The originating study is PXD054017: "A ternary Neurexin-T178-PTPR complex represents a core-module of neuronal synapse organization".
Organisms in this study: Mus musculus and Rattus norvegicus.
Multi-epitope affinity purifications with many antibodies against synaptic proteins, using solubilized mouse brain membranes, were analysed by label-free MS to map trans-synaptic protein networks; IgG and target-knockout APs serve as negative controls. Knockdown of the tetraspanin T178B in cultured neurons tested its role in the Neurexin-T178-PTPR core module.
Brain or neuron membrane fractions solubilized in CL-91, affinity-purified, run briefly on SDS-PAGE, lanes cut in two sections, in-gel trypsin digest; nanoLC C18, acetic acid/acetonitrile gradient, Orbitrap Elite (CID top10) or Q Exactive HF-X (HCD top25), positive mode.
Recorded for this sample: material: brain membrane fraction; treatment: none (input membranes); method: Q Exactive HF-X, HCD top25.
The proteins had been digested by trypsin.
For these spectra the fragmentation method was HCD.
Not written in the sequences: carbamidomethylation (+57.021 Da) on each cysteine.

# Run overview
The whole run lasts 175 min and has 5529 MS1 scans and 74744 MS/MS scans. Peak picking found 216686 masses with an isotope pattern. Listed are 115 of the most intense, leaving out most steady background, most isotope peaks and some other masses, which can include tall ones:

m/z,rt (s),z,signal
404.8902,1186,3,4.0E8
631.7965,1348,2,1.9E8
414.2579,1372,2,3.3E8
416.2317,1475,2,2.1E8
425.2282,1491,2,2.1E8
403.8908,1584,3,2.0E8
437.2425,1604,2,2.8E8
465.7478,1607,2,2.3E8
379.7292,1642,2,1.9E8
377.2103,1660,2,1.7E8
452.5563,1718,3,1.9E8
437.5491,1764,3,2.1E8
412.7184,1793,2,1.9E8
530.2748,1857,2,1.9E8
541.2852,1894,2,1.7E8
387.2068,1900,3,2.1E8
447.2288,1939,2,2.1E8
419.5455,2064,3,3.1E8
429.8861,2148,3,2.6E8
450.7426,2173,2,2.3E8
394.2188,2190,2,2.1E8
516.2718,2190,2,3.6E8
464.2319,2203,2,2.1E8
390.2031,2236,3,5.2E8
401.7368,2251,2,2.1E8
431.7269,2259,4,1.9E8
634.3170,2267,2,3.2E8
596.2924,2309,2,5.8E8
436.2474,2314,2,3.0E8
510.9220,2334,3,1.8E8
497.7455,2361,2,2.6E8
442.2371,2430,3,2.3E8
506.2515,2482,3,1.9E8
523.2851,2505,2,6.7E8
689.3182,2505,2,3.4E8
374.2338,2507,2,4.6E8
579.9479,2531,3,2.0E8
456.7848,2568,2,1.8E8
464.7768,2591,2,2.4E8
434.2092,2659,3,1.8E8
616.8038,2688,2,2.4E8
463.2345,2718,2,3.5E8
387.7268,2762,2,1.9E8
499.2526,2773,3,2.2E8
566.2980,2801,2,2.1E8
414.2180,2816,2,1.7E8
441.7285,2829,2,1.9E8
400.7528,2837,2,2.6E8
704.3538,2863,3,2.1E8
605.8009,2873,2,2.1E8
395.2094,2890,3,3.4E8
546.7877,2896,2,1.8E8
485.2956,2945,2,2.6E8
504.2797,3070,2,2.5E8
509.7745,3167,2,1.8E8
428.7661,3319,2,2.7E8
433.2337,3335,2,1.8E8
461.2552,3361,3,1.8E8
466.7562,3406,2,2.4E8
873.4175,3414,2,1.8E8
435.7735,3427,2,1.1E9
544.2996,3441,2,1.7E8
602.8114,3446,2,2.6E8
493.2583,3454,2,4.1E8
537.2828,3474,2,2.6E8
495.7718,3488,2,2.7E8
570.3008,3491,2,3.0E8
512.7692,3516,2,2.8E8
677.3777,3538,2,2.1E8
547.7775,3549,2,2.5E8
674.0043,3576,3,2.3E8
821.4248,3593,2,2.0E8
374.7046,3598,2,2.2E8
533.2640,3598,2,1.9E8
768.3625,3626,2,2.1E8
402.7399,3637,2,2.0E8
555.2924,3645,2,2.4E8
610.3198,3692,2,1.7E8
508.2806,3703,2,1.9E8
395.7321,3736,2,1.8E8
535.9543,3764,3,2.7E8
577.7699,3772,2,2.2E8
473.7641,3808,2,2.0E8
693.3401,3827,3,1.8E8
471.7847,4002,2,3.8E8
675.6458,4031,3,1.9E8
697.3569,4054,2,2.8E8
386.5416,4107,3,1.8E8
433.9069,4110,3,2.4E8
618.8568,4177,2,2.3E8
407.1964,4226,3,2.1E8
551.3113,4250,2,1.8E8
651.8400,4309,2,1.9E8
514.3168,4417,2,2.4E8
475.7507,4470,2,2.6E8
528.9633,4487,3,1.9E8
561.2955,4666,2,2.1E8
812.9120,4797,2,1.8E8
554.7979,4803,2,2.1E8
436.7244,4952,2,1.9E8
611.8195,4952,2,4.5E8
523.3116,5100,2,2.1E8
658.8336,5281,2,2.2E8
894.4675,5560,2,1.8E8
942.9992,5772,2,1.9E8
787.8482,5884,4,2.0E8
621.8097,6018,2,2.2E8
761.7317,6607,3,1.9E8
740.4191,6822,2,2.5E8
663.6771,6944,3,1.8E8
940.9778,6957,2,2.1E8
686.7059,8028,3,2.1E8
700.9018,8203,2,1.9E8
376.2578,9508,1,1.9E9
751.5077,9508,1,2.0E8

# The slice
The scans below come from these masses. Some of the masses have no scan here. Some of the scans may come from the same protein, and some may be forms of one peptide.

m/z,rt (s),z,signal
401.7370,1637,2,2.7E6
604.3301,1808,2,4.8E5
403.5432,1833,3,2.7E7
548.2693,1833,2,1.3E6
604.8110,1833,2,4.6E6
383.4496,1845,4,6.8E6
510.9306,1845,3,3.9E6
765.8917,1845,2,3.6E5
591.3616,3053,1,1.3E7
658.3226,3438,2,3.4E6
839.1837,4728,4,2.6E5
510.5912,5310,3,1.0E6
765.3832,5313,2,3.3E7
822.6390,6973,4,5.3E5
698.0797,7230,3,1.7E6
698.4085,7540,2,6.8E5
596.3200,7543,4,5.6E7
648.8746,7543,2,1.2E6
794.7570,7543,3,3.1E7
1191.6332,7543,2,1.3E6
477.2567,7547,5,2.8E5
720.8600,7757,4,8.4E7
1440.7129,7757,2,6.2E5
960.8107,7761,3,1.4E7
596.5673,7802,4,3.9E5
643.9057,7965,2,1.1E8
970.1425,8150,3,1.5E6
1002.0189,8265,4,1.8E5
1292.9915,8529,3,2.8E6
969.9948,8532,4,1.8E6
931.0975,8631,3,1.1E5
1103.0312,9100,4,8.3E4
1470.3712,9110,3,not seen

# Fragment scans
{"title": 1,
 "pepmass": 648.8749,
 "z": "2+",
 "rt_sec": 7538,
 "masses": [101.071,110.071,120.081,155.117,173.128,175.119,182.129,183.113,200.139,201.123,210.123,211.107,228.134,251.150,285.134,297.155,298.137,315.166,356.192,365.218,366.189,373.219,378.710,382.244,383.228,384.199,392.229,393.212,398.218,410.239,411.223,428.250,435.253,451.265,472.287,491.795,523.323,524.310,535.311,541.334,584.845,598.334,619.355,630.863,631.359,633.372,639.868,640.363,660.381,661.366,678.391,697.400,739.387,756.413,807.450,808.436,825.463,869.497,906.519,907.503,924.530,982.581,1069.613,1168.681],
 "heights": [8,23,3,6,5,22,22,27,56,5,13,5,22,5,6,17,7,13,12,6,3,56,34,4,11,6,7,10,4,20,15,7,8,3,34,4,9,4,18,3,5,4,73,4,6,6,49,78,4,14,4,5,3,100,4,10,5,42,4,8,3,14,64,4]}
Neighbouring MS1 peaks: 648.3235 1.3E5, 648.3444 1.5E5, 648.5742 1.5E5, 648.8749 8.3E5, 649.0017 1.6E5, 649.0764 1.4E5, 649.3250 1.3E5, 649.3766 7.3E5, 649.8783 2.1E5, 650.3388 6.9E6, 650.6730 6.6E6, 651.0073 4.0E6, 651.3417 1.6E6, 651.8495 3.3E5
Fragment ions: 175.119 -> y1, 373.219 -> y3, 472.287 -> y4, 619.355 -> y5, 756.413 -> y6, 378.710 -> y6++, 869.497 -> y7, 435.253 -> y7++, 982.581 -> y8, 491.795 -> y8++, 1069.613 -> y9, 535.311 -> y9++, 1168.681 -> y10, 584.845 -> y10++, 228.134 -> b2, 315.166 -> b3, 428.250 -> b4, 541.334 -> b5, 678.391 -> b6, 825.463 -> b7, 924.530 -> b8, 356.192 -> y3-NH3, 739.387 -> y6-NH3, 210.123 -> b2-H2O, 211.107 -> b2-NH3, 297.155 -> b3-H2O, 298.137 -> b3-NH3, 410.239 -> b4-H2O, 411.223 -> b4-NH3, 523.323 -> b5-H2O, 524.310 -> b5-NH3, 660.381 -> b6-H2O, 661.366 -> b6-NH3, 807.450 -> b7-H2O, 808.436 -> b7-NH3, 906.519 -> b8-H2O, 907.503 -> b8-NH3, 101.071 -> a1, 200.139 -> a2, 639.868 -> precursor-H2O++, 640.363 -> precursor-NH3++, 173.128 -> SL-CO internal, 183.113 -> SL-H2O internal, 201.123 -> SL internal, 251.150 -> LH internal, 285.134 -> HF internal, 384.199 -> HFV internal, 398.218 -> LHF internal, 451.265 -> SLLH internal, 110.071 -> H immonium, 120.081 -> F immonium
Matches:
- QVSLLHFVPTR - near certain, 99%

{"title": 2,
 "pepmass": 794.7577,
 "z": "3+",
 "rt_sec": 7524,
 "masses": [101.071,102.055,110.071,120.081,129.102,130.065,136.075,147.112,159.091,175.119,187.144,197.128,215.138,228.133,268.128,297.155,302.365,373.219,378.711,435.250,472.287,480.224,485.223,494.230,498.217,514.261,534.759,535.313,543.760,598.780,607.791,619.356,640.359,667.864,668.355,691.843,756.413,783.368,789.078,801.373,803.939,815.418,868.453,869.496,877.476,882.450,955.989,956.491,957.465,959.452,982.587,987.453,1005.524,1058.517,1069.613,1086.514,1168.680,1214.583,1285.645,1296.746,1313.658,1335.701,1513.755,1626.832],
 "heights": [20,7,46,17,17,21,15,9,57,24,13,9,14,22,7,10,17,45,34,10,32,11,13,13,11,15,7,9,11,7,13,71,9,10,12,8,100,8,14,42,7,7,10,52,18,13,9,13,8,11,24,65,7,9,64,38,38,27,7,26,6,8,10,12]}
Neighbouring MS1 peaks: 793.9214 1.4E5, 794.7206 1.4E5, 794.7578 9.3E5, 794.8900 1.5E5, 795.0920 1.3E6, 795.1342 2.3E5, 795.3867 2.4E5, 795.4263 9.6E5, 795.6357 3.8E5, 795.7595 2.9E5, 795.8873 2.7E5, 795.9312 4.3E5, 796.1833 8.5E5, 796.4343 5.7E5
Against scan 1, the neutral mass is about 1085.52 Da heavier. The two peak together, so the shorter may have broken off the longer in the ion source. Shared peaks include that scan's y6, y6++, y7, y7++, y8, y9, y9++ and y10. Moved by the same mass: that scan's b4 to 1513.755 (b13 here), b5 to 1626.832 (b14 here).
Fragment ions: 175.119 -> y1, 373.219 -> y3, 472.287 -> y4, 619.356 -> y5, 756.413 -> y6, 378.711 -> y6++, 869.496 -> y7, 435.250 -> y7++, 982.587 -> y8, 1069.613 -> y9, 535.313 -> y9++, 1168.680 -> y10, 1296.746 -> y11, 514.261 -> b4, 801.373 -> b7, 987.453 -> b8, 494.230 -> b8++, 1086.514 -> b9, 543.760 -> b9++, 1214.583 -> b10, 607.791 -> b10++, 1513.755 -> b13, 1626.832 -> b14, 882.450 -> b15++, 955.989 -> b16++, 1005.524 -> b17++, 228.133 -> y4-NH3++, 640.359 -> y11-NH3++, 783.368 -> b7-H2O, 485.223 -> b8-H2O++, 534.759 -> b9-H2O++, 691.843 -> b12-H2O++, 959.452 -> a8, 1058.517 -> a9, 789.078 -> precursor-NH3+++, 197.128 -> VP internal, 101.071 -> Q immonium, 102.055 -> E immonium, 110.071 -> H immonium, 120.081 -> F immonium, 159.091 -> W immonium, 956.491 -> b16++ 13C
Matches:
- LREDEGTWVQVSLLHFVPTR - near certain, 99%

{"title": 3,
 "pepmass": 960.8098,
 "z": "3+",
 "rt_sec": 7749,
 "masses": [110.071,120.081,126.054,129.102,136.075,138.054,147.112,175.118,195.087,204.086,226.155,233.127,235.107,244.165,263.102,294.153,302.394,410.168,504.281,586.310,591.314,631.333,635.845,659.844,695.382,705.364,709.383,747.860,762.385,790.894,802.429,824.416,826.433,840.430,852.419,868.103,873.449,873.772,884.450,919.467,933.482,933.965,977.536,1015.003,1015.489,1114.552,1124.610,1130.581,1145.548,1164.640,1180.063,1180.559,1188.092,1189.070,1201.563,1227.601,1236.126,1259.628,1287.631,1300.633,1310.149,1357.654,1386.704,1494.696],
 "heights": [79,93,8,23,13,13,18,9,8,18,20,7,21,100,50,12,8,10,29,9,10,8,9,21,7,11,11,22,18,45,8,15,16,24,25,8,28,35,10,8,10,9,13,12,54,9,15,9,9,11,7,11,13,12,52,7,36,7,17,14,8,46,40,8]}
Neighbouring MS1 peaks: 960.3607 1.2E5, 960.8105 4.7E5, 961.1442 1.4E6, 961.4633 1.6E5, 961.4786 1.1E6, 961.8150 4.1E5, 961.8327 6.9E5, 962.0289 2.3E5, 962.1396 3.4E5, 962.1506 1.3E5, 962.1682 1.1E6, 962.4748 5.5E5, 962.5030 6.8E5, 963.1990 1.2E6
Fragment ions: 147.112 -> y1, 244.165 -> y2, 504.281 -> y4, 591.314 -> y5, 852.419 -> y7, 1015.489 -> y8, 1201.563 -> y9, 1300.633 -> y10, 1357.654 -> y11, 747.860 -> y12++, 1236.126 -> y21++, 824.416 -> y21+++, 263.102 -> b2, 410.168 -> b3, 1287.631 -> b11, 1386.704 -> b12, 762.385 -> b13++, 790.894 -> b14++, 840.430 -> b15++, 1015.003 -> b17++, 1145.548 -> b19++, 1189.070 -> b20++, 129.102 -> y1-H2O, 226.155 -> y2-H2O, 873.449 -> y15-H2O++, 1227.601 -> y21-NH3++, 1180.063 -> b20-H2O++, 1180.559 -> b20-NH3++, 235.107 -> a2, 1259.628 -> a11, 195.087 -> HG internal, 294.153 -> VHG internal, 110.071 -> H immonium, 120.081 -> F immonium, 136.075 -> Y immonium
Matches:
- FDFPDELRPAVVHGVWYFNSPYPK - near certain, 99%

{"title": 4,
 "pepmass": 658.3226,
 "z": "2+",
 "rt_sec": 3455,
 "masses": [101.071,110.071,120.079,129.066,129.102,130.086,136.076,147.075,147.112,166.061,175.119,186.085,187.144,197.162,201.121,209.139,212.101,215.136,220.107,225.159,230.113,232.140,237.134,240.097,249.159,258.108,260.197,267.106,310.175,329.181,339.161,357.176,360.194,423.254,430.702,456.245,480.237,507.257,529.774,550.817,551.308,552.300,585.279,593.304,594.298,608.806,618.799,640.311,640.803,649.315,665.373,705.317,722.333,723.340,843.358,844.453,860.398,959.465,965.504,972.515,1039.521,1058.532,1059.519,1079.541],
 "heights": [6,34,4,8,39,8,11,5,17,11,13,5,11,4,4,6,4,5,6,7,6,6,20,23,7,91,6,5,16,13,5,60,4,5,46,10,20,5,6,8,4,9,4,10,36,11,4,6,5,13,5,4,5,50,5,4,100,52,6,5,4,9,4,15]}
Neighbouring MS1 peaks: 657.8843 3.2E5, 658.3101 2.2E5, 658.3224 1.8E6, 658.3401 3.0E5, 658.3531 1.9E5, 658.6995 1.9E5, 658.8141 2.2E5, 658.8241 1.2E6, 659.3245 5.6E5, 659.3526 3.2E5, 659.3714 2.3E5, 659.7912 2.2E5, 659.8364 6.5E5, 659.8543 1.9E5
Fragment ions: 175.119 -> y1, 232.140 -> y2, 360.194 -> y3, 594.298 -> y5, 723.340 -> y6, 860.398 -> y7, 430.702 -> y7++, 959.465 -> y8, 480.237 -> y8++, 1058.532 -> y9, 529.774 -> y9++, 258.108 -> b2, 357.176 -> b3, 456.245 -> b4, 593.304 -> b5, 585.279 -> y10-NH3++, 240.097 -> b2-H2O, 339.161 -> b3-H2O, 705.317 -> b6-NH3, 230.113 -> a2, 329.181 -> a3, 649.315 -> precursor-H2O++, 186.085 -> QG internal, 209.139 -> VH-CO internal, 237.134 -> VH internal, 267.106 -> HE internal, 101.071 -> Q immonium, 110.071 -> H immonium, 120.079 -> F immonium, 1059.519 -> y9 13C
Matches:
- (+27.99)-TQVVHESFQGR - very likely, 85%

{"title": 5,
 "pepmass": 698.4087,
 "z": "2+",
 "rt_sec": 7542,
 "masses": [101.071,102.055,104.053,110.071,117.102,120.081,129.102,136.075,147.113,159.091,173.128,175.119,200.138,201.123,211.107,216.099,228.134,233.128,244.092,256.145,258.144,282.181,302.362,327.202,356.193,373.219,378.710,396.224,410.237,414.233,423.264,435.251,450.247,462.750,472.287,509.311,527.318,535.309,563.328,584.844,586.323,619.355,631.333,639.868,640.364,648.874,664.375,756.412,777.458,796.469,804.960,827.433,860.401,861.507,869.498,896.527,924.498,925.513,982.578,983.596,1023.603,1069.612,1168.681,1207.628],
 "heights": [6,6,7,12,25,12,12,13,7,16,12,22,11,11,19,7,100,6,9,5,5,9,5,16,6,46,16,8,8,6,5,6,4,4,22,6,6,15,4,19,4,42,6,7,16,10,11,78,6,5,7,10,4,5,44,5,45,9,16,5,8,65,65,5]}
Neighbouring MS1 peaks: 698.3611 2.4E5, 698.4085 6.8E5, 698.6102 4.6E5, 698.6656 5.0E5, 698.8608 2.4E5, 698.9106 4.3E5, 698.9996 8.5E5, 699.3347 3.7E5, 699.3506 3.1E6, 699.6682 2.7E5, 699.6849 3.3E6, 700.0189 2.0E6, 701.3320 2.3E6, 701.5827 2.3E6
Compared with scan 1, the neutral mass is about 99.07 Da heavier. Recurring here: scan 1's y6++, y7, y7++, y8, y9, y9++, y10 and y10++. Shifted by that mass: scan 1's b2 to 327.202 (b3 here), b3 to 414.233 (b4 here), b4 to 527.318 (b5 here), b6 to 777.458 (b7 here), b8 to 1023.603 (b9 here).
Fragment ions: 175.119 -> y1, 373.219 -> y3, 472.287 -> y4, 619.355 -> y5, 756.412 -> y6, 378.710 -> y6++, 869.498 -> y7, 435.251 -> y7++, 982.578 -> y8, 1069.612 -> y9, 535.309 -> y9++, 1168.681 -> y10, 584.844 -> y10++, 648.874 -> y11++, 228.134 -> b2, 327.202 -> b3, 414.233 -> b4, 527.318 -> b5, 777.458 -> b7, 1023.603 -> b9, 356.193 -> y3-NH3, 639.868 -> y11-H2O++, 640.364 -> y11-NH3++, 211.107 -> b2-NH3, 396.224 -> b4-H2O, 509.311 -> b5-H2O, 200.138 -> a2, 173.128 -> SL-CO internal, 201.123 -> SL internal, 101.071 -> Q immonium, 110.071 -> H immonium, 120.081 -> F immonium, 983.596 -> y8 13C
Matches:
- VQVSLLHFVPTR - near certain, 99%

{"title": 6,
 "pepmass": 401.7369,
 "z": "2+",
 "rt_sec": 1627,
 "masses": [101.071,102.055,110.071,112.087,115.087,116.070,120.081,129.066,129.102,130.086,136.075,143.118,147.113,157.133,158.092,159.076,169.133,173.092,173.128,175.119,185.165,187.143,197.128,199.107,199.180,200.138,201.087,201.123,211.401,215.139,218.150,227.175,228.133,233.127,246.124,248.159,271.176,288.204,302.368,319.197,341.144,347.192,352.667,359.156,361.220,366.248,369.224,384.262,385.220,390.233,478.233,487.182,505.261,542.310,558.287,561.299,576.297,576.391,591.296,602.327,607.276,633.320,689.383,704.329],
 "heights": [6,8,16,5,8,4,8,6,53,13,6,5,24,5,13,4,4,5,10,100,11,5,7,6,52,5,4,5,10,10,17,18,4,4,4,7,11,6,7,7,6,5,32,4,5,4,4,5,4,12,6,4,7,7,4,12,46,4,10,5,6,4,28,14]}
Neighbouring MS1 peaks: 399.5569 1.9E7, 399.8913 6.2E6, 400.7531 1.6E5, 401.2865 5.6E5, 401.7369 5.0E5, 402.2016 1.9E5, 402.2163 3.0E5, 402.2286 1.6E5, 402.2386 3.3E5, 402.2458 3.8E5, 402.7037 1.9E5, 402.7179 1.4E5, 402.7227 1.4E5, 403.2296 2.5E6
Fragment ions: 147.113 -> y1, 218.150 -> y2, 319.197 -> y3, 390.233 -> y4, 505.261 -> y5, 576.297 -> y6, 689.383 -> y7, 227.175 -> b2, 129.102 -> y1-H2O, 130.086 -> y1-NH3, 200.138 -> y2-H2O, 201.123 -> y2-NH3, 558.287 -> y6-H2O, 199.180 -> a2, 359.156 -> ADAT internal
Matches:
- ILADATAK - near certain, 98%

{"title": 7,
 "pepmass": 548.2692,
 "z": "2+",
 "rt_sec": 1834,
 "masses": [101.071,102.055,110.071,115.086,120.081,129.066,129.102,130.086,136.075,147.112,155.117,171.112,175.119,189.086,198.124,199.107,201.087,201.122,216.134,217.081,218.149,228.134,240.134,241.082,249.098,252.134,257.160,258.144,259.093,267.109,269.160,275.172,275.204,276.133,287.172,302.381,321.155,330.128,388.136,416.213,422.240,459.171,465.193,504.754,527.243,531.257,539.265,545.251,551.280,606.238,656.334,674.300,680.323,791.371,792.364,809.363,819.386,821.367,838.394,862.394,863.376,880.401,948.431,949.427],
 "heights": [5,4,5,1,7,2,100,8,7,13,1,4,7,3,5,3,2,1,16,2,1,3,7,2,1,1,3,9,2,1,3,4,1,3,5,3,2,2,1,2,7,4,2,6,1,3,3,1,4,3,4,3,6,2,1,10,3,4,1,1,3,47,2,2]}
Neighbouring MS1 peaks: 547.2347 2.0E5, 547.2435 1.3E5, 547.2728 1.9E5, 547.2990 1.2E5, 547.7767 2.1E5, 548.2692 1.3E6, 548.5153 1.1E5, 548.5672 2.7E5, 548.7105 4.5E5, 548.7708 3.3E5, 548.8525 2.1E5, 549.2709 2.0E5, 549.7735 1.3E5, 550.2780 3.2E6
Fragment ions: 147.112 -> y1, 275.172 -> y2, 422.240 -> y3, 551.280 -> y4, 680.323 -> y5, 809.363 -> y6, 880.401 -> y7, 504.754 -> y8++, 216.134 -> b2, 287.172 -> b3, 416.213 -> b4, 545.251 -> b5, 674.300 -> b6, 821.367 -> b7, 949.427 -> b8, 129.102 -> y1-H2O, 130.086 -> y1-NH3, 257.160 -> y2-H2O, 258.144 -> y2-NH3, 862.394 -> y7-H2O, 863.376 -> y7-NH3, 198.124 -> b2-H2O, 199.107 -> b2-NH3, 269.160 -> b3-H2O, 527.243 -> b5-H2O, 539.265 -> precursor-H2O++, 201.087 -> AE internal, 241.082 -> EE-H2O internal, 259.093 -> EE internal, 276.133 -> FQ internal, 330.128 -> AEE internal, 388.136 -> EEE internal, 459.171 -> AEEE internal, 101.071 -> Q immonium, 102.055 -> E immonium, 120.081 -> F immonium
Matches:
- SKAEEEFQK - near certain, 99%

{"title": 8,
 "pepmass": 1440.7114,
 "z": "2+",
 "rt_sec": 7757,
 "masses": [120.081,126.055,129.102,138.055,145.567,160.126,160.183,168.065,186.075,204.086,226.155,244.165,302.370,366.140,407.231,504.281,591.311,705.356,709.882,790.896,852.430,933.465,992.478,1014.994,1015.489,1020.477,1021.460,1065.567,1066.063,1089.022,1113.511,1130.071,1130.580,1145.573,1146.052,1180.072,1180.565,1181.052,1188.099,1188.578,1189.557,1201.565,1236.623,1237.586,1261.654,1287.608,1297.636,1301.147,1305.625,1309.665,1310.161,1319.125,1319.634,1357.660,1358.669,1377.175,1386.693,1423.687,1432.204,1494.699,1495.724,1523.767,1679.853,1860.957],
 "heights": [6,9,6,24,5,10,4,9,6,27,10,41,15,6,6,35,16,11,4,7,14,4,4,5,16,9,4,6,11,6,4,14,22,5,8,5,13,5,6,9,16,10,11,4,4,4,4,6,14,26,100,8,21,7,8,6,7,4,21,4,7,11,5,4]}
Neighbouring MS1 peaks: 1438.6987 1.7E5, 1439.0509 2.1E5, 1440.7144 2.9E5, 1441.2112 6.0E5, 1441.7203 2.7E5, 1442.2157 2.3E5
Same neutral mass as scan 3, in a different charge state and at about the same time. The peaks in common include that scan's b19++, y2, y4, y5, y7, y8, y9 and y11.
Fragment ions: 244.165 -> y2, 407.231 -> y3, 504.281 -> y4, 591.311 -> y5, 705.356 -> y6, 852.430 -> y7, 1015.489 -> y8, 1201.565 -> y9, 1357.660 -> y11, 1494.699 -> y12, 1860.957 -> y16, 1065.567 -> y18++, 1130.071 -> y19++, 1309.665 -> y22++, 1020.477 -> b8, 1188.578 -> b10, 1287.608 -> b11, 1386.693 -> b12, 1523.767 -> b13, 790.896 -> b14++, 1679.853 -> b15, 933.465 -> b16++, 1014.994 -> b17++, 1145.573 -> b19++, 1237.586 -> b21++, 1319.125 -> b22++, 129.102 -> y1-H2O, 226.155 -> y2-H2O, 1301.147 -> y22-NH3++, 1180.072 -> b20-H2O++, 1180.565 -> b20-NH3++, 1358.669 -> b23-H2O++, 992.478 -> a8, 1432.204 -> precursor-NH3++, 120.081 -> F immonium, 1066.063 -> y18++ 13C, 1130.580 -> y19++ 13C, 1181.052 -> b20-NH3++ 13C, 1319.634 -> b22++ 13C, 1495.724 -> y12 13C
Matches:
- FDFPDELRPAVVHGVWYFNSPYPK - near certain, 99%

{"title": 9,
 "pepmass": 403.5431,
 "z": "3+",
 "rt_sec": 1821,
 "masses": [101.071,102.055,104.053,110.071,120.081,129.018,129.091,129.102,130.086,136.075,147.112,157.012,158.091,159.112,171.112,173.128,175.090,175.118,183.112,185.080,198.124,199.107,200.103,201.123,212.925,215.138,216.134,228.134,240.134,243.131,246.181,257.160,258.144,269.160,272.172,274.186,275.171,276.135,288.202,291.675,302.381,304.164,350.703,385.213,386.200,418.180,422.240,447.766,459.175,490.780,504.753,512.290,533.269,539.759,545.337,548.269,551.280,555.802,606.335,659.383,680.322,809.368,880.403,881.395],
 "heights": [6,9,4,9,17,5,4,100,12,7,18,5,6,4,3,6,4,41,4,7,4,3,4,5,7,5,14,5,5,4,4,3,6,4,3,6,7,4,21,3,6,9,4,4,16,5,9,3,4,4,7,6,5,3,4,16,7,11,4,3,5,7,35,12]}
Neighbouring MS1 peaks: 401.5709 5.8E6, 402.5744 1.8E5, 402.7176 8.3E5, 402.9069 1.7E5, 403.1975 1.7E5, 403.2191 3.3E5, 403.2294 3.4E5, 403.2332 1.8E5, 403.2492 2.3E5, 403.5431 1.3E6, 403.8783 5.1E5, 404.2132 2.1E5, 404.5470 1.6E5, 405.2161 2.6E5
Relative to scan 7, this peptide measures about 113.08 Da heavier. The two peak together, so the shorter may have broken off the longer in the ion source. Recurring here: scan 7's y1, y2, y3, y4, y5, y6, y7 and y8++.
Fragment ions: 147.112 -> y1, 275.171 -> y2, 422.240 -> y3, 551.280 -> y4, 680.322 -> y5, 809.368 -> y6, 880.403 -> y7, 504.753 -> y8++, 548.269 -> y9++, 201.123 -> b2, 129.102 -> y1-H2O, 130.086 -> y1-NH3, 257.160 -> y2-H2O, 258.144 -> y2-NH3, 533.269 -> y4-H2O, 539.759 -> y9-NH3++, 183.112 -> b2-H2O, 173.128 -> a2, 459.175 -> AEEE internal, 101.071 -> Q immonium, 102.055 -> E immonium, 120.081 -> F immonium, 881.395 -> y7 13C
Matches:
- ISKAEEEFQK - near certain, 99%

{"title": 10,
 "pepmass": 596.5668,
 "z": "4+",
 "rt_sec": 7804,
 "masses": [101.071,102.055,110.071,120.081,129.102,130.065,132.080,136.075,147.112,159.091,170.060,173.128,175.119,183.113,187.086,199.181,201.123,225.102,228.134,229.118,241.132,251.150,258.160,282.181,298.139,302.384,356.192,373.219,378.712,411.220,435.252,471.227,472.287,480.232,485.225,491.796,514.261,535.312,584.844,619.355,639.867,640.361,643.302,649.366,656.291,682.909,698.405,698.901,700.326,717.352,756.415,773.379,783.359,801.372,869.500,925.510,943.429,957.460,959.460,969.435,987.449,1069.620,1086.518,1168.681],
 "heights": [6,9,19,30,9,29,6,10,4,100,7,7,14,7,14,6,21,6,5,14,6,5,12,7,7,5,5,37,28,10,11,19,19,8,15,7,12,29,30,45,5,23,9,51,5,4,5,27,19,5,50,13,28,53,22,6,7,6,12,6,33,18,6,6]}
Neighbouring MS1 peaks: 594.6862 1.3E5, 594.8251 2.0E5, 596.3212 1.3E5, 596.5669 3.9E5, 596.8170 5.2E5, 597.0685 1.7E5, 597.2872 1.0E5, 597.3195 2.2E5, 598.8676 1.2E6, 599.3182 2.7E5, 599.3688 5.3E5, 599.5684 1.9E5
Against scan 2, this peptide measures about 0.99 Da heavier. Recurring here: that scan's y5, y6, y6++, y7, y7++, y9, y9++ and y10.
Fragment ions: 175.119 -> y1, 373.219 -> y3, 472.287 -> y4, 619.355 -> y5, 756.415 -> y6, 378.712 -> y6++, 869.500 -> y7, 435.252 -> y7++, 491.796 -> y8++, 1069.620 -> y9, 535.312 -> y9++, 1168.681 -> y10, 584.844 -> y10++, 649.366 -> y11++, 698.901 -> y12++, 514.261 -> b4, 643.302 -> b5, 700.326 -> b6, 801.372 -> b7, 987.449 -> b8, 1086.518 -> b9, 258.160 -> y2-H2O, 356.192 -> y3-NH3, 228.134 -> y4-NH3++, 640.361 -> y11-H2O++, 783.359 -> b7-H2O, 969.435 -> b8-H2O, 485.225 -> b8-H2O++, 773.379 -> a7, 959.460 -> a8, 173.128 -> SL-CO internal, 183.113 -> SL-H2O internal, 201.123 -> SL internal, 229.118 -> VQ(+0.98) internal, 251.150 -> LH internal, 102.055 -> E immonium, 110.071 -> H immonium, 120.081 -> F immonium, 159.091 -> W immonium
Matches:
- LREDEGTWVQ(+0.98)VSLLHFVPTR - near certain, 98%

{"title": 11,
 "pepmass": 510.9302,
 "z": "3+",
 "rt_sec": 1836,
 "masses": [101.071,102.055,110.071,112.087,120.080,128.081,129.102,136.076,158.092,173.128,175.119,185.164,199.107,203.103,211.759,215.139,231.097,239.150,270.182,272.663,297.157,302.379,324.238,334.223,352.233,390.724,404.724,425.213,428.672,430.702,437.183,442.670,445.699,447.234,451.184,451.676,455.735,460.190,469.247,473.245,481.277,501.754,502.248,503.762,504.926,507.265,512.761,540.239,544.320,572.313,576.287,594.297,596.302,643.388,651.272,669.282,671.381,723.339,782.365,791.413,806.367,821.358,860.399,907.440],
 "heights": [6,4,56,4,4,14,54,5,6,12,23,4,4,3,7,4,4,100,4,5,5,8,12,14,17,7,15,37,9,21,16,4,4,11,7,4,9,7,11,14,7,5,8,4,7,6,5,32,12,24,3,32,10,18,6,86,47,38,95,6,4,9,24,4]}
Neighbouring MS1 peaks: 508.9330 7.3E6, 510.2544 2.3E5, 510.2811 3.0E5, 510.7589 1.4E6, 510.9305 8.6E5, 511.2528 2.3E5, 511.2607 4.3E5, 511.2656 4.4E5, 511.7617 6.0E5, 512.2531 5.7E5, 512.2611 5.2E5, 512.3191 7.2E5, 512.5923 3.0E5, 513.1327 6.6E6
Relative to scan 4, the neutral mass is about 215.14 Da heavier. The peaks in common include scan 4's y1, y5, y6, y7 and y7++. Moved by the same mass: scan 4's b2 to 473.245 (b4 here), b3 to 572.313 (b5 here), b4 to 671.381 (b6 here).
Fragment ions: 175.119 -> y1, 507.265 -> y4, 594.297 -> y5, 723.339 -> y6, 860.399 -> y7, 430.702 -> y7++, 473.245 -> b4, 572.313 -> b5, 671.381 -> b6, 404.724 -> b7++, 469.247 -> b8++, 512.761 -> b9++, 158.092 -> y1-NH3, 576.287 -> y5-H2O, 791.413 -> b7-NH3, 544.320 -> a5, 643.388 -> a6, 504.926 -> precursor-H2O+++, 101.071 -> Q immonium, 102.055 -> E immonium, 110.071 -> H immonium, 112.087 -> R-NH3 immonium, 120.080 -> F immonium
Matches:
- SRTQVVHESFQGR - near certain, 99%

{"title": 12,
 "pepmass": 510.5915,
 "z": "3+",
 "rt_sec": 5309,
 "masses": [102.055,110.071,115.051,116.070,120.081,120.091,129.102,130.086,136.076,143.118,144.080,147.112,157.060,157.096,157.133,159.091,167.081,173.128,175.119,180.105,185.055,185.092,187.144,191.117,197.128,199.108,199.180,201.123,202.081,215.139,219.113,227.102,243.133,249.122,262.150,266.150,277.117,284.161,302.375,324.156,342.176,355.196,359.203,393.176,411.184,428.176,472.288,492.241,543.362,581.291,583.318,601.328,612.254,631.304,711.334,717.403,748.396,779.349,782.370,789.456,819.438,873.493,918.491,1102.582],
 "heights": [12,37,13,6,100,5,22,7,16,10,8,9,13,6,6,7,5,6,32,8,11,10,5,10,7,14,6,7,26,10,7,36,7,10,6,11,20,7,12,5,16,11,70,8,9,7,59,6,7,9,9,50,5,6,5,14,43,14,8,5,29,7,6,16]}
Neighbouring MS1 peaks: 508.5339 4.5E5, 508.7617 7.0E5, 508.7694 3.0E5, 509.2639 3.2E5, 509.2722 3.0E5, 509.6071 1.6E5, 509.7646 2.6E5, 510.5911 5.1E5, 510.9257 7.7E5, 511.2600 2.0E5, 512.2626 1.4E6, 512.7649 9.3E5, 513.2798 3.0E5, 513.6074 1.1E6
Fragment ions: 175.119 -> y1, 262.150 -> y2, 359.203 -> y3, 180.105 -> y3++, 472.288 -> y4, 601.328 -> y5, 748.396 -> y6, 819.438 -> y7, 918.491 -> y8, 1102.582 -> y10, 202.081 -> b2, 428.176 -> b4, 612.254 -> b6, 711.334 -> b7, 782.370 -> b8, 342.176 -> y3-NH3, 583.318 -> y5-H2O, 185.055 -> b2-NH3, 157.096 -> PS-CO internal, 167.081 -> PS-H2O internal, 185.092 -> PS internal, 191.117 -> AF-CO internal, 199.108 -> PE-CO internal, 215.139 -> EL-CO internal, 219.113 -> AF internal, 227.102 -> PE internal, 243.133 -> EL internal, 249.122 -> FE-CO internal, 266.150 -> PSV-H2O internal, 277.117 -> FE internal, 284.161 -> PSV internal, 324.156 -> PEP internal, 355.196 -> PSVA internal, 411.184 -> PEPS internal, 581.291 -> PEPSVA internal, 631.304 -> PSVAFE internal, 102.055 -> E immonium, 120.081 -> F immonium
Matches:
- SNPEPSVAFELPSR - near certain, 99%

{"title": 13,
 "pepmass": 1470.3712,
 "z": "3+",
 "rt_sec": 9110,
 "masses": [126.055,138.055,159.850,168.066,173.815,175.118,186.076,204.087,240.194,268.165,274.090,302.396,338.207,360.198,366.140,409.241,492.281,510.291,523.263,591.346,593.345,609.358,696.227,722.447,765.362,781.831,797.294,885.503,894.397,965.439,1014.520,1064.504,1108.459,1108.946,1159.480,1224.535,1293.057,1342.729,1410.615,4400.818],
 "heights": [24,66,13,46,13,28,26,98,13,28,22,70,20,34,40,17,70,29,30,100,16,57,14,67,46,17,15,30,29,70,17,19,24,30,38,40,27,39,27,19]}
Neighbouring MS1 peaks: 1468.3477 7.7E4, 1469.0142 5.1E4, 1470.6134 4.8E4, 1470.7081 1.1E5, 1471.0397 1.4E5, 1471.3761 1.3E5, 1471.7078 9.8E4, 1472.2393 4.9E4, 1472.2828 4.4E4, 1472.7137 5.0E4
Fragment ions: 175.118 -> y1, 360.198 -> y3, 523.263 -> y4, 765.362 -> y6, 894.397 -> y7, 965.439 -> y8, 1064.504 -> y9, 1224.535 -> y10, 1410.615 -> y11, 1108.459 -> y18++, 338.207 -> b3, 409.241 -> b4, 510.291 -> b5, 609.358 -> b6, 722.447 -> b7, 885.503 -> b8, 1342.729 -> b12, 492.281 -> b5-H2O, 591.346 -> b6-H2O, 268.165 -> PAV internal, 1108.946 -> y18++ 13C
Matches:
- (-17.03)-QILATVIYESQLQLELPAVTPEDDGEYWCVAENQYGQR - very likely, 90%

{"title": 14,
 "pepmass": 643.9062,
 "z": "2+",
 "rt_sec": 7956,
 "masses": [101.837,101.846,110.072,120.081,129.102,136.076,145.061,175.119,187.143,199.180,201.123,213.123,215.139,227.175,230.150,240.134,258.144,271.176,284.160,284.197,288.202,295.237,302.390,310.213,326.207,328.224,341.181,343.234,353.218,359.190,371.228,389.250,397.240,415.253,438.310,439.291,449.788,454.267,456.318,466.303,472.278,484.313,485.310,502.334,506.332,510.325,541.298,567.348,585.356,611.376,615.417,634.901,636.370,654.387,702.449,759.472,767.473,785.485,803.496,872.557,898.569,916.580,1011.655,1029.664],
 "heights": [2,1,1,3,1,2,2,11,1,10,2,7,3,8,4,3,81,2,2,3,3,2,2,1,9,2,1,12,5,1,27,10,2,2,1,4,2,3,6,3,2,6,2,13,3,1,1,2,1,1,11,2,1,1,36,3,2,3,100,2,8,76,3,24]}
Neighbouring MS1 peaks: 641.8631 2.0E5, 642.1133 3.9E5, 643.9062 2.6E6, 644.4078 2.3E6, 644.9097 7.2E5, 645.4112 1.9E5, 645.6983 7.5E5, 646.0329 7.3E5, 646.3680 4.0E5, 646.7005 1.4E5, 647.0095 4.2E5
Fragment ions: 175.119 -> y1, 288.202 -> y2, 389.250 -> y3, 502.334 -> y4, 615.417 -> y5, 702.449 -> y6, 803.496 -> y7, 916.580 -> y8, 1029.664 -> y9, 145.061 -> b2, 258.144 -> b3, 371.228 -> b4, 484.313 -> b5, 585.356 -> b6, 271.176 -> y2-NH3, 485.310 -> y4-NH3, 449.788 -> y8-H2O++, 1011.655 -> y9-H2O, 506.332 -> y9-H2O++, 240.134 -> b3-H2O, 353.218 -> b4-H2O, 466.303 -> b5-H2O, 567.348 -> b6-H2O, 654.387 -> b7-H2O, 230.150 -> a3, 343.234 -> a4, 456.318 -> a5, 634.901 -> precursor-H2O++, 187.143 -> LT-CO internal, 199.180 -> LL-CO internal, 201.123 -> SI internal, 215.139 -> LT internal, 227.175 -> LL internal, 284.197 -> GLL internal, 310.213 -> LLT-H2O internal, 328.224 -> LLT internal, 415.253 -> LLTS internal
Matches:
- SGLLLTSILTIR - toss-up, 50%
- SGLLLTSILTLR - toss-up, 50%
The I/L forms fit the peaks equally well.

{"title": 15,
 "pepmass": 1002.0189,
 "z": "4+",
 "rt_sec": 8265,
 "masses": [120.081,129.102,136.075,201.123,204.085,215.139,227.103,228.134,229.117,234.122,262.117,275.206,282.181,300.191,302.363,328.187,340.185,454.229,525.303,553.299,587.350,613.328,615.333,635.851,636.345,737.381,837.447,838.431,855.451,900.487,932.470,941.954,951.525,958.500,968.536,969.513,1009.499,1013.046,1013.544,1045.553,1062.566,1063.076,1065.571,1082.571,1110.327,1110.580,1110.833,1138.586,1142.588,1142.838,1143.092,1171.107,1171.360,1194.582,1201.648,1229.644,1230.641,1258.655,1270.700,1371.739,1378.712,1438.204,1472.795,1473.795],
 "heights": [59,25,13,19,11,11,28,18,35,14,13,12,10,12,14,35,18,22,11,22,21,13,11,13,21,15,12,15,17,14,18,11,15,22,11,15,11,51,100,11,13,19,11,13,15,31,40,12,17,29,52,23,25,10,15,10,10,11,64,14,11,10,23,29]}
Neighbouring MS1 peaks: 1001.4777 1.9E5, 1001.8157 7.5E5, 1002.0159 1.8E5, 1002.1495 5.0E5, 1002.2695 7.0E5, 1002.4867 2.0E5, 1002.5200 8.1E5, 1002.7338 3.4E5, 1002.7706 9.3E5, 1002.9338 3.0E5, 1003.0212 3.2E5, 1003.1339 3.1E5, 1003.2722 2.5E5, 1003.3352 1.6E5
Fragment ions: 275.206 -> y2, 282.181 -> y7+++, 1270.700 -> y11, 635.851 -> y11++, 1371.739 -> y12, 1472.795 -> y13, 1013.046 -> y18++, 1062.566 -> y19++, 855.451 -> b7, 968.536 -> b8, 1082.571 -> b9, 1229.644 -> b10, 615.333 -> b10++, 129.102 -> y1-H2O, 300.191 -> y5-NH3++, 837.447 -> b7-H2O, 838.431 -> b7-NH3, 951.525 -> b8-NH3, 1065.571 -> b9-NH3, 215.139 -> a2, 1201.648 -> a10, 340.185 -> PEI internal, 454.229 -> PEIN internal, 553.299 -> PEINV internal, 120.081 -> F immonium, 1013.544 -> y18++ 13C, 1063.076 -> y19++ 13C, 1230.641 -> b10 13C, 1473.795 -> y13 13C
Matches:
- ELKQENIINFFEDNFVPEINVTTPSQNEVLEVKK - very likely, 90%

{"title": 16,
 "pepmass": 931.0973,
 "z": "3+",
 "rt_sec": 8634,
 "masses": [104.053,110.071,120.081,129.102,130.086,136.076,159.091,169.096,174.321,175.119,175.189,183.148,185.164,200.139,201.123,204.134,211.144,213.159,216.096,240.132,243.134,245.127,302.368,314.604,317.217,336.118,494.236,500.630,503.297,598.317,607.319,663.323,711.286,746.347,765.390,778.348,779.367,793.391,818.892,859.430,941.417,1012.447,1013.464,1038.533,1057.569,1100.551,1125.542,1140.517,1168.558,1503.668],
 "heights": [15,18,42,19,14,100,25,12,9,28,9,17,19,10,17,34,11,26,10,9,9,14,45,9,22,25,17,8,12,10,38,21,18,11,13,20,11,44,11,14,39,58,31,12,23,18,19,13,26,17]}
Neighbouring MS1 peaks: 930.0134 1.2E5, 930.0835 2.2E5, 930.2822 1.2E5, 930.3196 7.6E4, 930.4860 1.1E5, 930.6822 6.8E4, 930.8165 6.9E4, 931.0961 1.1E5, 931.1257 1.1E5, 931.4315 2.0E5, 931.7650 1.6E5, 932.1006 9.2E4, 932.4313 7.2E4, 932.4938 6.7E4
Fragment ions: 204.134 -> y2, 317.217 -> y3, 503.297 -> y4, 663.323 -> y5, 778.348 -> y6, 941.417 -> y7, 1012.447 -> y8, 1125.542 -> y9, 494.236 -> b4, 607.319 -> b5, 793.391 -> b6, 1168.558 -> b9, 1503.668 -> b12, 129.102 -> y1-H2O, 130.086 -> y1-NH3, 1140.517 -> y18-H2O++, 201.123 -> a2, 245.127 -> PF internal, 336.118 -> YGD internal, 711.286 -> PFMYGD internal, 104.053 -> M immonium, 110.071 -> H immonium, 120.081 -> F immonium, 136.076 -> Y immonium, 159.091 -> W immonium, 1013.464 -> y8 13C
Matches:
- DLQHIWPFMYGDYIAYDCWLGK - near certain, 99%

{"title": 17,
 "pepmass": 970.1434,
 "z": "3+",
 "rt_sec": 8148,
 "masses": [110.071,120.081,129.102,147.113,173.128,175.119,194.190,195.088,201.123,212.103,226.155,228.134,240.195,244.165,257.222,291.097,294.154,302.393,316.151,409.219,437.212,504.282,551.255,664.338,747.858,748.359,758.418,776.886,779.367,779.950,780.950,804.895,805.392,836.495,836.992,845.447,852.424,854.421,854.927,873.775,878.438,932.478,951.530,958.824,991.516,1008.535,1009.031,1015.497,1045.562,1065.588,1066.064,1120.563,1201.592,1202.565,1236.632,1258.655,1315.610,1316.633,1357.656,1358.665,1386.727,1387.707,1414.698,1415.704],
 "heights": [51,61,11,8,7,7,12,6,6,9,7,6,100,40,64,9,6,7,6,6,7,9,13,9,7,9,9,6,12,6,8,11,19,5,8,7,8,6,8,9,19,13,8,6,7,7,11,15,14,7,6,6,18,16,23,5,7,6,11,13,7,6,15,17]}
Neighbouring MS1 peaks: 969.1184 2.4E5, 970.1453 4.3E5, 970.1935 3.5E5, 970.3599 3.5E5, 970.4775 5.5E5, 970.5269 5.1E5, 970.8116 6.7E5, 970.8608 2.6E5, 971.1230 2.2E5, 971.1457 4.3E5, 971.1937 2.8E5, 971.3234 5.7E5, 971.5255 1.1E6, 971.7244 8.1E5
Compared with scan 8, this peptide measures about 28.00 Da heavier. Shared peaks include that scan's y2, y4, y7, y8 and y11. Moved by the same mass, divided by the ion's charge: scan 8's b12 to 1414.698, b14++ to 804.895.
Fragment ions: 147.113 -> y1, 244.165 -> y2, 504.282 -> y4, 852.424 -> y7, 1015.497 -> y8, 1357.656 -> y11, 747.858 -> y12++, 1009.031 -> y17++, 291.097 -> b2, 1414.698 -> b12, 804.895 -> b14++, 854.421 -> b15++, 129.102 -> y1-H2O, 226.155 -> y2-H2O, 1358.665 -> y23-NH3++, 294.154 -> VHG internal, 110.071 -> H immonium, 120.081 -> F immonium, 748.359 -> y12++ 13C, 805.392 -> b14++ 13C, 854.927 -> b15++ 13C, 1415.704 -> b12 13C
Matches:
- (+27.99)-FDFPDELRPAVVHGVWYFNSPYPK - likely, 75%

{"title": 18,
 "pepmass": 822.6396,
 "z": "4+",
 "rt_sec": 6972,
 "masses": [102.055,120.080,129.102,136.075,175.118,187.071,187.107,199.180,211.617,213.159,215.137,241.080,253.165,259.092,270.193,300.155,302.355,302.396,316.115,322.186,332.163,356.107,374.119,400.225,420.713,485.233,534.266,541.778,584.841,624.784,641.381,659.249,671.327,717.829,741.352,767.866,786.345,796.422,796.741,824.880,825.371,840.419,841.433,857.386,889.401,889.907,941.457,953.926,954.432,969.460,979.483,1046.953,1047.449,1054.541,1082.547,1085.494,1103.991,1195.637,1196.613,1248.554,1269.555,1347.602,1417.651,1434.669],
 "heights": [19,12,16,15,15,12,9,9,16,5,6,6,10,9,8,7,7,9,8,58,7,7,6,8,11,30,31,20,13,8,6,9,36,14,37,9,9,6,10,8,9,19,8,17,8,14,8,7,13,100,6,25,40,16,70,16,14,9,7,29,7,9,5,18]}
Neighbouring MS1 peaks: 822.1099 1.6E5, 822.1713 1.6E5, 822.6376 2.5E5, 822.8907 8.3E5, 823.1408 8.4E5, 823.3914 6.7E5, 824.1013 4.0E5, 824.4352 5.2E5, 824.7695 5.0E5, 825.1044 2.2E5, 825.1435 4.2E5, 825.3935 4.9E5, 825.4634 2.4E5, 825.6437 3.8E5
Fragment ions: 175.118 -> y1, 322.186 -> y2, 534.266 -> y4, 671.327 -> y5, 786.345 -> y6, 857.386 -> y7, 1085.494 -> y9, 1248.554 -> y10, 624.784 -> y10++, 1434.669 -> y12, 717.829 -> y12++, 824.880 -> y14++, 889.401 -> y15++, 953.926 -> y16++, 1046.953 -> y18++, 1417.651 -> y25++, 270.193 -> b2, 741.352 -> b7, 840.419 -> b8, 420.713 -> b8++, 969.460 -> b9, 485.233 -> b9++, 1082.547 -> b10, 541.778 -> b10++, 1195.637 -> b11, 253.165 -> b2-NH3, 941.457 -> a9, 1054.541 -> a10, 187.071 -> GE internal, 187.107 -> VS internal, 241.080 -> EE-H2O internal, 259.092 -> EE internal, 300.155 -> IGE internal, 316.115 -> GEE internal, 356.107 -> EED-H2O internal, 374.119 -> EED internal, 102.055 -> E immonium, 120.080 -> F immonium, 136.075 -> Y immonium, 825.371 -> y14++ 13C, 841.433 -> b8 13C, 889.907 -> y15++ 13C, 954.432 -> y16++ 13C, 1047.449 -> y18++ 13C
Matches:
- LRPSGDDVELIGEEEDVSVYDIADHPDFR - near certain, 99%

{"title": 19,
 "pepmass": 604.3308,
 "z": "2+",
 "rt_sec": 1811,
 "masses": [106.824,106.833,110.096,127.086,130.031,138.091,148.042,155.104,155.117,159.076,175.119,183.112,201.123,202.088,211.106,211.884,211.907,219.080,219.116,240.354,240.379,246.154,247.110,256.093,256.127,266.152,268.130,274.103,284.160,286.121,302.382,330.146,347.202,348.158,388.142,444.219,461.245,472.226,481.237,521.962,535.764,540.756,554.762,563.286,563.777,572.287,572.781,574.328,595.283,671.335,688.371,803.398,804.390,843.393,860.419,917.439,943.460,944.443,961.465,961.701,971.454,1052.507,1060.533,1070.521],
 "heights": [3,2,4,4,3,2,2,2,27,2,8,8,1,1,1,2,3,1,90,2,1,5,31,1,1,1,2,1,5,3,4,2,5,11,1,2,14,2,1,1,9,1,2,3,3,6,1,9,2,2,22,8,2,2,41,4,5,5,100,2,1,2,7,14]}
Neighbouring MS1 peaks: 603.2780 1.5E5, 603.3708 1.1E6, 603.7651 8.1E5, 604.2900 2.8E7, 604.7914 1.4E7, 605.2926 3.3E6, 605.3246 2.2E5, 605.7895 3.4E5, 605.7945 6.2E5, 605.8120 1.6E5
Fragment ions: 175.119 -> y1, 247.110 -> b2, 348.158 -> b3, 461.245 -> b4, 183.112 -> b2-CH4SO, 284.160 -> b3-CH4SO, 330.146 -> b3-H2O, 219.116 -> a2
Matches:
- M(+15.99)VTLVISICR - toss-up, 50%
Apparently also in the isolation window: M(+15.99)VTGDNINTAR (2+), giving 246.154 -> y2, 347.202 -> y3, 574.328 -> y5, 688.371 -> y6, 803.398 -> y7, 860.419 -> y8, 961.465 -> y9, 1060.533 -> y10

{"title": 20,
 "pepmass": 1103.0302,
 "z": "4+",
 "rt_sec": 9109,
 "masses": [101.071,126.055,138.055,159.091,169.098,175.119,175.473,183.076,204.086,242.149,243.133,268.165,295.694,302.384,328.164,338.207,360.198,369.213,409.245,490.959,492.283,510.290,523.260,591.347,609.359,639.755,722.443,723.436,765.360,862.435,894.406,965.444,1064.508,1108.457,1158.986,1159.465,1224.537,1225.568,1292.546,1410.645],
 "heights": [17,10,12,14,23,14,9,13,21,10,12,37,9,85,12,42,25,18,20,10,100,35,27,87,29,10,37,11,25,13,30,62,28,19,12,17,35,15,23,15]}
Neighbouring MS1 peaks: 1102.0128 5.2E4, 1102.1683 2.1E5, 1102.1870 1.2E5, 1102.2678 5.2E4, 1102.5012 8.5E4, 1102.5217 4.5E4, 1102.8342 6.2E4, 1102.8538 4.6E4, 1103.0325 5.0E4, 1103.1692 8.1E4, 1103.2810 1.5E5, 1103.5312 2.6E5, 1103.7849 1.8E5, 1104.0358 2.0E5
The same neutral mass as scan 13, at another charge and at about the same time. Recurring here: scan 13's y3, y4, y6, y7, y8, y9, y10 and y18++.
Fragment ions: 175.119 -> y1, 360.198 -> y3, 523.260 -> y4, 765.360 -> y6, 894.406 -> y7, 965.444 -> y8, 1064.508 -> y9, 1224.537 -> y10, 1108.457 -> y18++, 1158.986 -> y19++, 1292.546 -> y22++, 338.207 -> b3, 409.245 -> b4, 510.290 -> b5, 609.359 -> b6, 722.443 -> b7, 492.283 -> b5-H2O, 591.347 -> b6-H2O, 169.098 -> PA internal, 242.149 -> QL internal, 243.133 -> LE internal, 268.165 -> PAV internal, 369.213 -> PAVT internal, 101.071 -> Q immonium, 159.091 -> W immonium, 723.436 -> b7 13C
Matches:
- (-17.03)-QILATVIYESQLQLELPAVTPEDDGEYWCVAENQYGQR - very likely, 90%

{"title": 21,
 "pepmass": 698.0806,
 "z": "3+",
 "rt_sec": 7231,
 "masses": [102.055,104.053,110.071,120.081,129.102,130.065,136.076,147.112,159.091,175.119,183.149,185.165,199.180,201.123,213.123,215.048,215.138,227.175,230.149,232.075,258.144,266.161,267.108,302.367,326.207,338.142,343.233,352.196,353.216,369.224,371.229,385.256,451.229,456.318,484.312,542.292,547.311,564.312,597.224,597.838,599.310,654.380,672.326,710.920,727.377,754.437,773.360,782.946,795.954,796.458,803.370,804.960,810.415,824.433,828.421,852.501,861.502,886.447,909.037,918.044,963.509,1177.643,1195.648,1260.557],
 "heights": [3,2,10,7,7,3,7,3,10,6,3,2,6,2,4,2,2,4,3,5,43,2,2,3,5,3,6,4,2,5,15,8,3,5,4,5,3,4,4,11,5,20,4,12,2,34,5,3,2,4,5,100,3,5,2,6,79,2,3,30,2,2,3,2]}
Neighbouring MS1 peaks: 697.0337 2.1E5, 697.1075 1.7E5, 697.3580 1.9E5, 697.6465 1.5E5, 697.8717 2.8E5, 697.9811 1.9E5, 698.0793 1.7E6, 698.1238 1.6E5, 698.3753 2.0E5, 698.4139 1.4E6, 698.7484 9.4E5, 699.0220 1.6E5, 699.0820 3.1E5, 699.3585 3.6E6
Fragment ions: 175.119 -> y1, 369.224 -> y3, 824.433 -> y8, 547.311 -> y10++, 597.838 -> y11++, 654.380 -> y12++, 710.920 -> y13++, 754.437 -> y14++, 804.960 -> y15++, 861.502 -> y16++, 918.044 -> y17++, 258.144 -> b3, 371.229 -> b4, 484.312 -> b5, 352.196 -> y3-NH3, 963.509 -> y9-NH3, 1177.643 -> y11-NH3, 795.954 -> y15-H2O++, 852.501 -> y16-H2O++, 909.037 -> y17-H2O++, 353.216 -> b4-H2O, 230.149 -> a3, 343.233 -> a4, 456.318 -> a5, 199.180 -> LL-CO internal, 201.123 -> SI internal, 215.138 -> LT internal, 227.175 -> LL internal, 796.458 -> y15-H2O++ 13C
Matches:
- SGLLLTSILTIRGQAQAPPR - toss-up, 50%
- SGLLLTSILTLRGQAQAPPR - toss-up, 50%
The I/L forms fit the peaks equally well.

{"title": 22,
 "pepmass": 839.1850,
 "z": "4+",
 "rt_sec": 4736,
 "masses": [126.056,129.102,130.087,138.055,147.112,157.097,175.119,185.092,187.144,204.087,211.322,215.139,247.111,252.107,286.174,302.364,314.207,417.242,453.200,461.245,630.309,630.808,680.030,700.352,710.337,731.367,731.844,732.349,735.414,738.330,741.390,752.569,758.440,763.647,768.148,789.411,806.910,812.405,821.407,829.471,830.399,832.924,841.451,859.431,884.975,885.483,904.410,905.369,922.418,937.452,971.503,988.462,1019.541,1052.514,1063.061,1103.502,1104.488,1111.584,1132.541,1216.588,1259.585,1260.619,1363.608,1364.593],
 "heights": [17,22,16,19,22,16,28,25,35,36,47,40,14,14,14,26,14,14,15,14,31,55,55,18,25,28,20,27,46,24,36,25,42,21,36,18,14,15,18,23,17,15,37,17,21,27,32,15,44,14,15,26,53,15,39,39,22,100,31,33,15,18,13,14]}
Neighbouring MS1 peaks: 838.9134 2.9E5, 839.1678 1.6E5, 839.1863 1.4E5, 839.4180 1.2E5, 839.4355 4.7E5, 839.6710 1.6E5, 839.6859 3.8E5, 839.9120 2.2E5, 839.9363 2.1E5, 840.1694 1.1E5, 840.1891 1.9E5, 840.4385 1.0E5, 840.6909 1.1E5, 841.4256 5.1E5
Fragment ions: 175.119 -> y1, 735.414 -> y14++, 841.451 -> y16++, 884.975 -> y17++, 1019.541 -> y20++, 680.030 -> y20+++, 1063.061 -> y21++, 1111.584 -> y22++, 741.390 -> y22+++, 738.330 -> b7, 922.418 -> b9, 1132.541 -> b11, 904.410 -> b9-H2O, 710.337 -> a7, 286.174 -> TLA internal, 453.200 -> PPEE internal, 885.483 -> y17++ 13C
Matches:
- TPSPPEEPSPLPSPTASPN(+0.98)HTLAPASPAPVRPR - very likely, 85%

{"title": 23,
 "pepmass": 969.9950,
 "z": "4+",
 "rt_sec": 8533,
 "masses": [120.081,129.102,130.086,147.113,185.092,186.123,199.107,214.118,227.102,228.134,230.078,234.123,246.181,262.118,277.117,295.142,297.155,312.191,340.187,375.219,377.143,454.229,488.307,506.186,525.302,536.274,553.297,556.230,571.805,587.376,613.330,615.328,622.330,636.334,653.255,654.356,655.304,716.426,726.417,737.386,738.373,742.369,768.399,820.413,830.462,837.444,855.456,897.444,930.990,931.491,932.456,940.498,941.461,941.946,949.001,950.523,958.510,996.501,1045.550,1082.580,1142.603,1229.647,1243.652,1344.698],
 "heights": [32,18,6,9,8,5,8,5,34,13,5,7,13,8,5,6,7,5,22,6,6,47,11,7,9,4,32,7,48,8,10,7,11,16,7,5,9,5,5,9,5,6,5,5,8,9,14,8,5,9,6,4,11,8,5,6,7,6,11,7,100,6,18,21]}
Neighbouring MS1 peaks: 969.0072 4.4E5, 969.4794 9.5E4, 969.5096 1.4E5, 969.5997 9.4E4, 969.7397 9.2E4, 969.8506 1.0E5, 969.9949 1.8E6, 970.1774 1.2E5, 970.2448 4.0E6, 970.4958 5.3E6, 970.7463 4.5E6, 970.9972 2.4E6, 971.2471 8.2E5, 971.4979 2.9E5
Compared with scan 15, this peptide measures about 128.10 Da lighter. The peaks in common include scan 15's b7, b9, b10 and b10++. Moved by the same mass, divided by the ion's charge: scan 15's y2 to 147.113 (y1 here), y11 to 1142.603 (y10 here), y11++ to 571.805 (y10++ here), y12 to 1243.652 (y11 here), y13 to 1344.698 (y12 here).
Fragment ions: 147.113 -> y1, 246.181 -> y2, 375.219 -> y3, 488.307 -> y4, 587.376 -> y5, 830.462 -> y7, 958.510 -> y8, 1045.550 -> y9, 1142.603 -> y10, 571.805 -> y10++, 1243.652 -> y11, 622.330 -> y11++, 1344.698 -> y12, 949.001 -> y17++, 742.369 -> b6, 855.456 -> b7, 1082.580 -> b9, 1229.647 -> b10, 615.328 -> b10++, 941.461 -> b15++, 129.102 -> y1-H2O, 130.086 -> y1-NH3, 613.330 -> y11-H2O++, 837.444 -> b7-H2O, 950.523 -> b8-H2O, 932.456 -> b15-H2O++, 185.092 -> PS internal, 186.123 -> NV-CO internal, 199.107 -> TP internal, 214.118 -> NV internal, 227.102 -> PE internal, 228.134 -> NI internal, 230.078 -> DN internal, 234.123 -> NF-CO internal, 262.118 -> NF internal, 277.117 -> FE internal, 295.142 -> FF internal, 340.187 -> PEI internal, 377.143 -> DNF internal, 454.229 -> PEIN internal, 506.186 -> FEDN internal, 553.297 -> PEINV internal, 556.230 -> PSQNE internal, 655.304 -> PSQNEV internal, 120.081 -> F immonium
Matches:
- ELKQENIINFFEDNFVPEINVTTPSQNEVLEVK - near certain, 99%

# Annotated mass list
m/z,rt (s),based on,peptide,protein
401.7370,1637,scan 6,ILADATAK,Tln1
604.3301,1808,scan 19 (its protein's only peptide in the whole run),M(+15.99)VTLVISICR (uncertain),"Ddr2, if the peptide is right (rests on one peptide)"
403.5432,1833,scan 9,ISKAEEEFQK,Amph
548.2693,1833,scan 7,SKAEEEFQK,Amph
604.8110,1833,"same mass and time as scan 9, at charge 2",ISKAEEEFQK,Amph
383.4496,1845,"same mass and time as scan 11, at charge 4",SRTQVVHESFQGR,Mag
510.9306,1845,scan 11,SRTQVVHESFQGR,Mag
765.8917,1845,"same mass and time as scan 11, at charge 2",SRTQVVHESFQGR,Mag
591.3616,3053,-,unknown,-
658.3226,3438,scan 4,(+27.99)-TQVVHESFQGR,Mag
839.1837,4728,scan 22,TPSPPEEPSPLPSPTASPN(+0.98)HTLAPASPAPVRPR,Amph
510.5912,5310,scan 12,SNPEPSVAFELPSR,Mag
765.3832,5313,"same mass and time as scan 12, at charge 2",SNPEPSVAFELPSR,Mag
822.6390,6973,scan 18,LRPSGDDVELIGEEEDVSVYDIADHPDFR,Ube2o
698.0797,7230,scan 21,SGLLLTSILTIRGQAQAPPR (I or L uncertain),Mag
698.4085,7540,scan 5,VQVSLLHFVPTR,Mag
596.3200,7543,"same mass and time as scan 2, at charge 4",LREDEGTWVQVSLLHFVPTR,Mag
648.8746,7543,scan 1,QVSLLHFVPTR,Mag
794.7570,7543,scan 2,LREDEGTWVQVSLLHFVPTR,Mag
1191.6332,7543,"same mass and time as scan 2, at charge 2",LREDEGTWVQVSLLHFVPTR,Mag
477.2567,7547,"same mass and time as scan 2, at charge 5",LREDEGTWVQVSLLHFVPTR,Mag
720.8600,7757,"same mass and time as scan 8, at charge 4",FDFPDELRPAVVHGVWYFNSPYPK,Mag
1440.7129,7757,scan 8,FDFPDELRPAVVHGVWYFNSPYPK,Mag
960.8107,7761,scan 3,FDFPDELRPAVVHGVWYFNSPYPK,Mag
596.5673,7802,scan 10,LREDEGTWVQ(+0.98)VSLLHFVPTR,Mag
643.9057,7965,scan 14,SGLLLTSILTIR (I or L uncertain),Mag
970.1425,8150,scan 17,(+27.99)-FDFPDELRPAVVHGVWYFNSPYPK (uncertain),"Mag, if the peptide is right"
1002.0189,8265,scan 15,ELKQENIINFFEDNFVPEINVTTPSQNEVLEVKK,Amph
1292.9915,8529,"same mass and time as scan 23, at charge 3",ELKQENIINFFEDNFVPEINVTTPSQNEVLEVK,Amph
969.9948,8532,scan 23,ELKQENIINFFEDNFVPEINVTTPSQNEVLEVK,Amph
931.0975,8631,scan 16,DLQHIWPFMYGDYIAYDCWLGK,Ube2o
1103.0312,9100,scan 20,(-17.03)-QILATVIYESQLQLELPAVTPEDDGEYWCVAENQYGQR,Mag
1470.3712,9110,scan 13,(-17.03)-QILATVIYESQLQLELPAVTPEDDGEYWCVAENQYGQR,Mag

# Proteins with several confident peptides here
- Scans 1, 2, 3, 4, 5, 8, 10, 11, 12, 13, 14, 20 and 21: 10 peptides of Myelin-associated glycoprotein (Mag, P20917). These scans cover residues 44-67, 76-88, 189-208, 364-401, 436-449 and 466-485 of its 627 residues. Scan 17 may belong here too.
- Scans 7, 9, 15, 22 and 23: 5 peptides of Amphiphysin (Amph, Q7TQF7). These scans cover residues 166-175, 260-292 and 314-347 of its 686 residues.
- Scans 16 and 18: 2 peptides of (E3-independent) E2 ubiquitin-conjugating enzyme UBE2O (Ube2o, Q6ZPJ3). These scans cover residues 186-207 and 619-647 of its 1288 residues.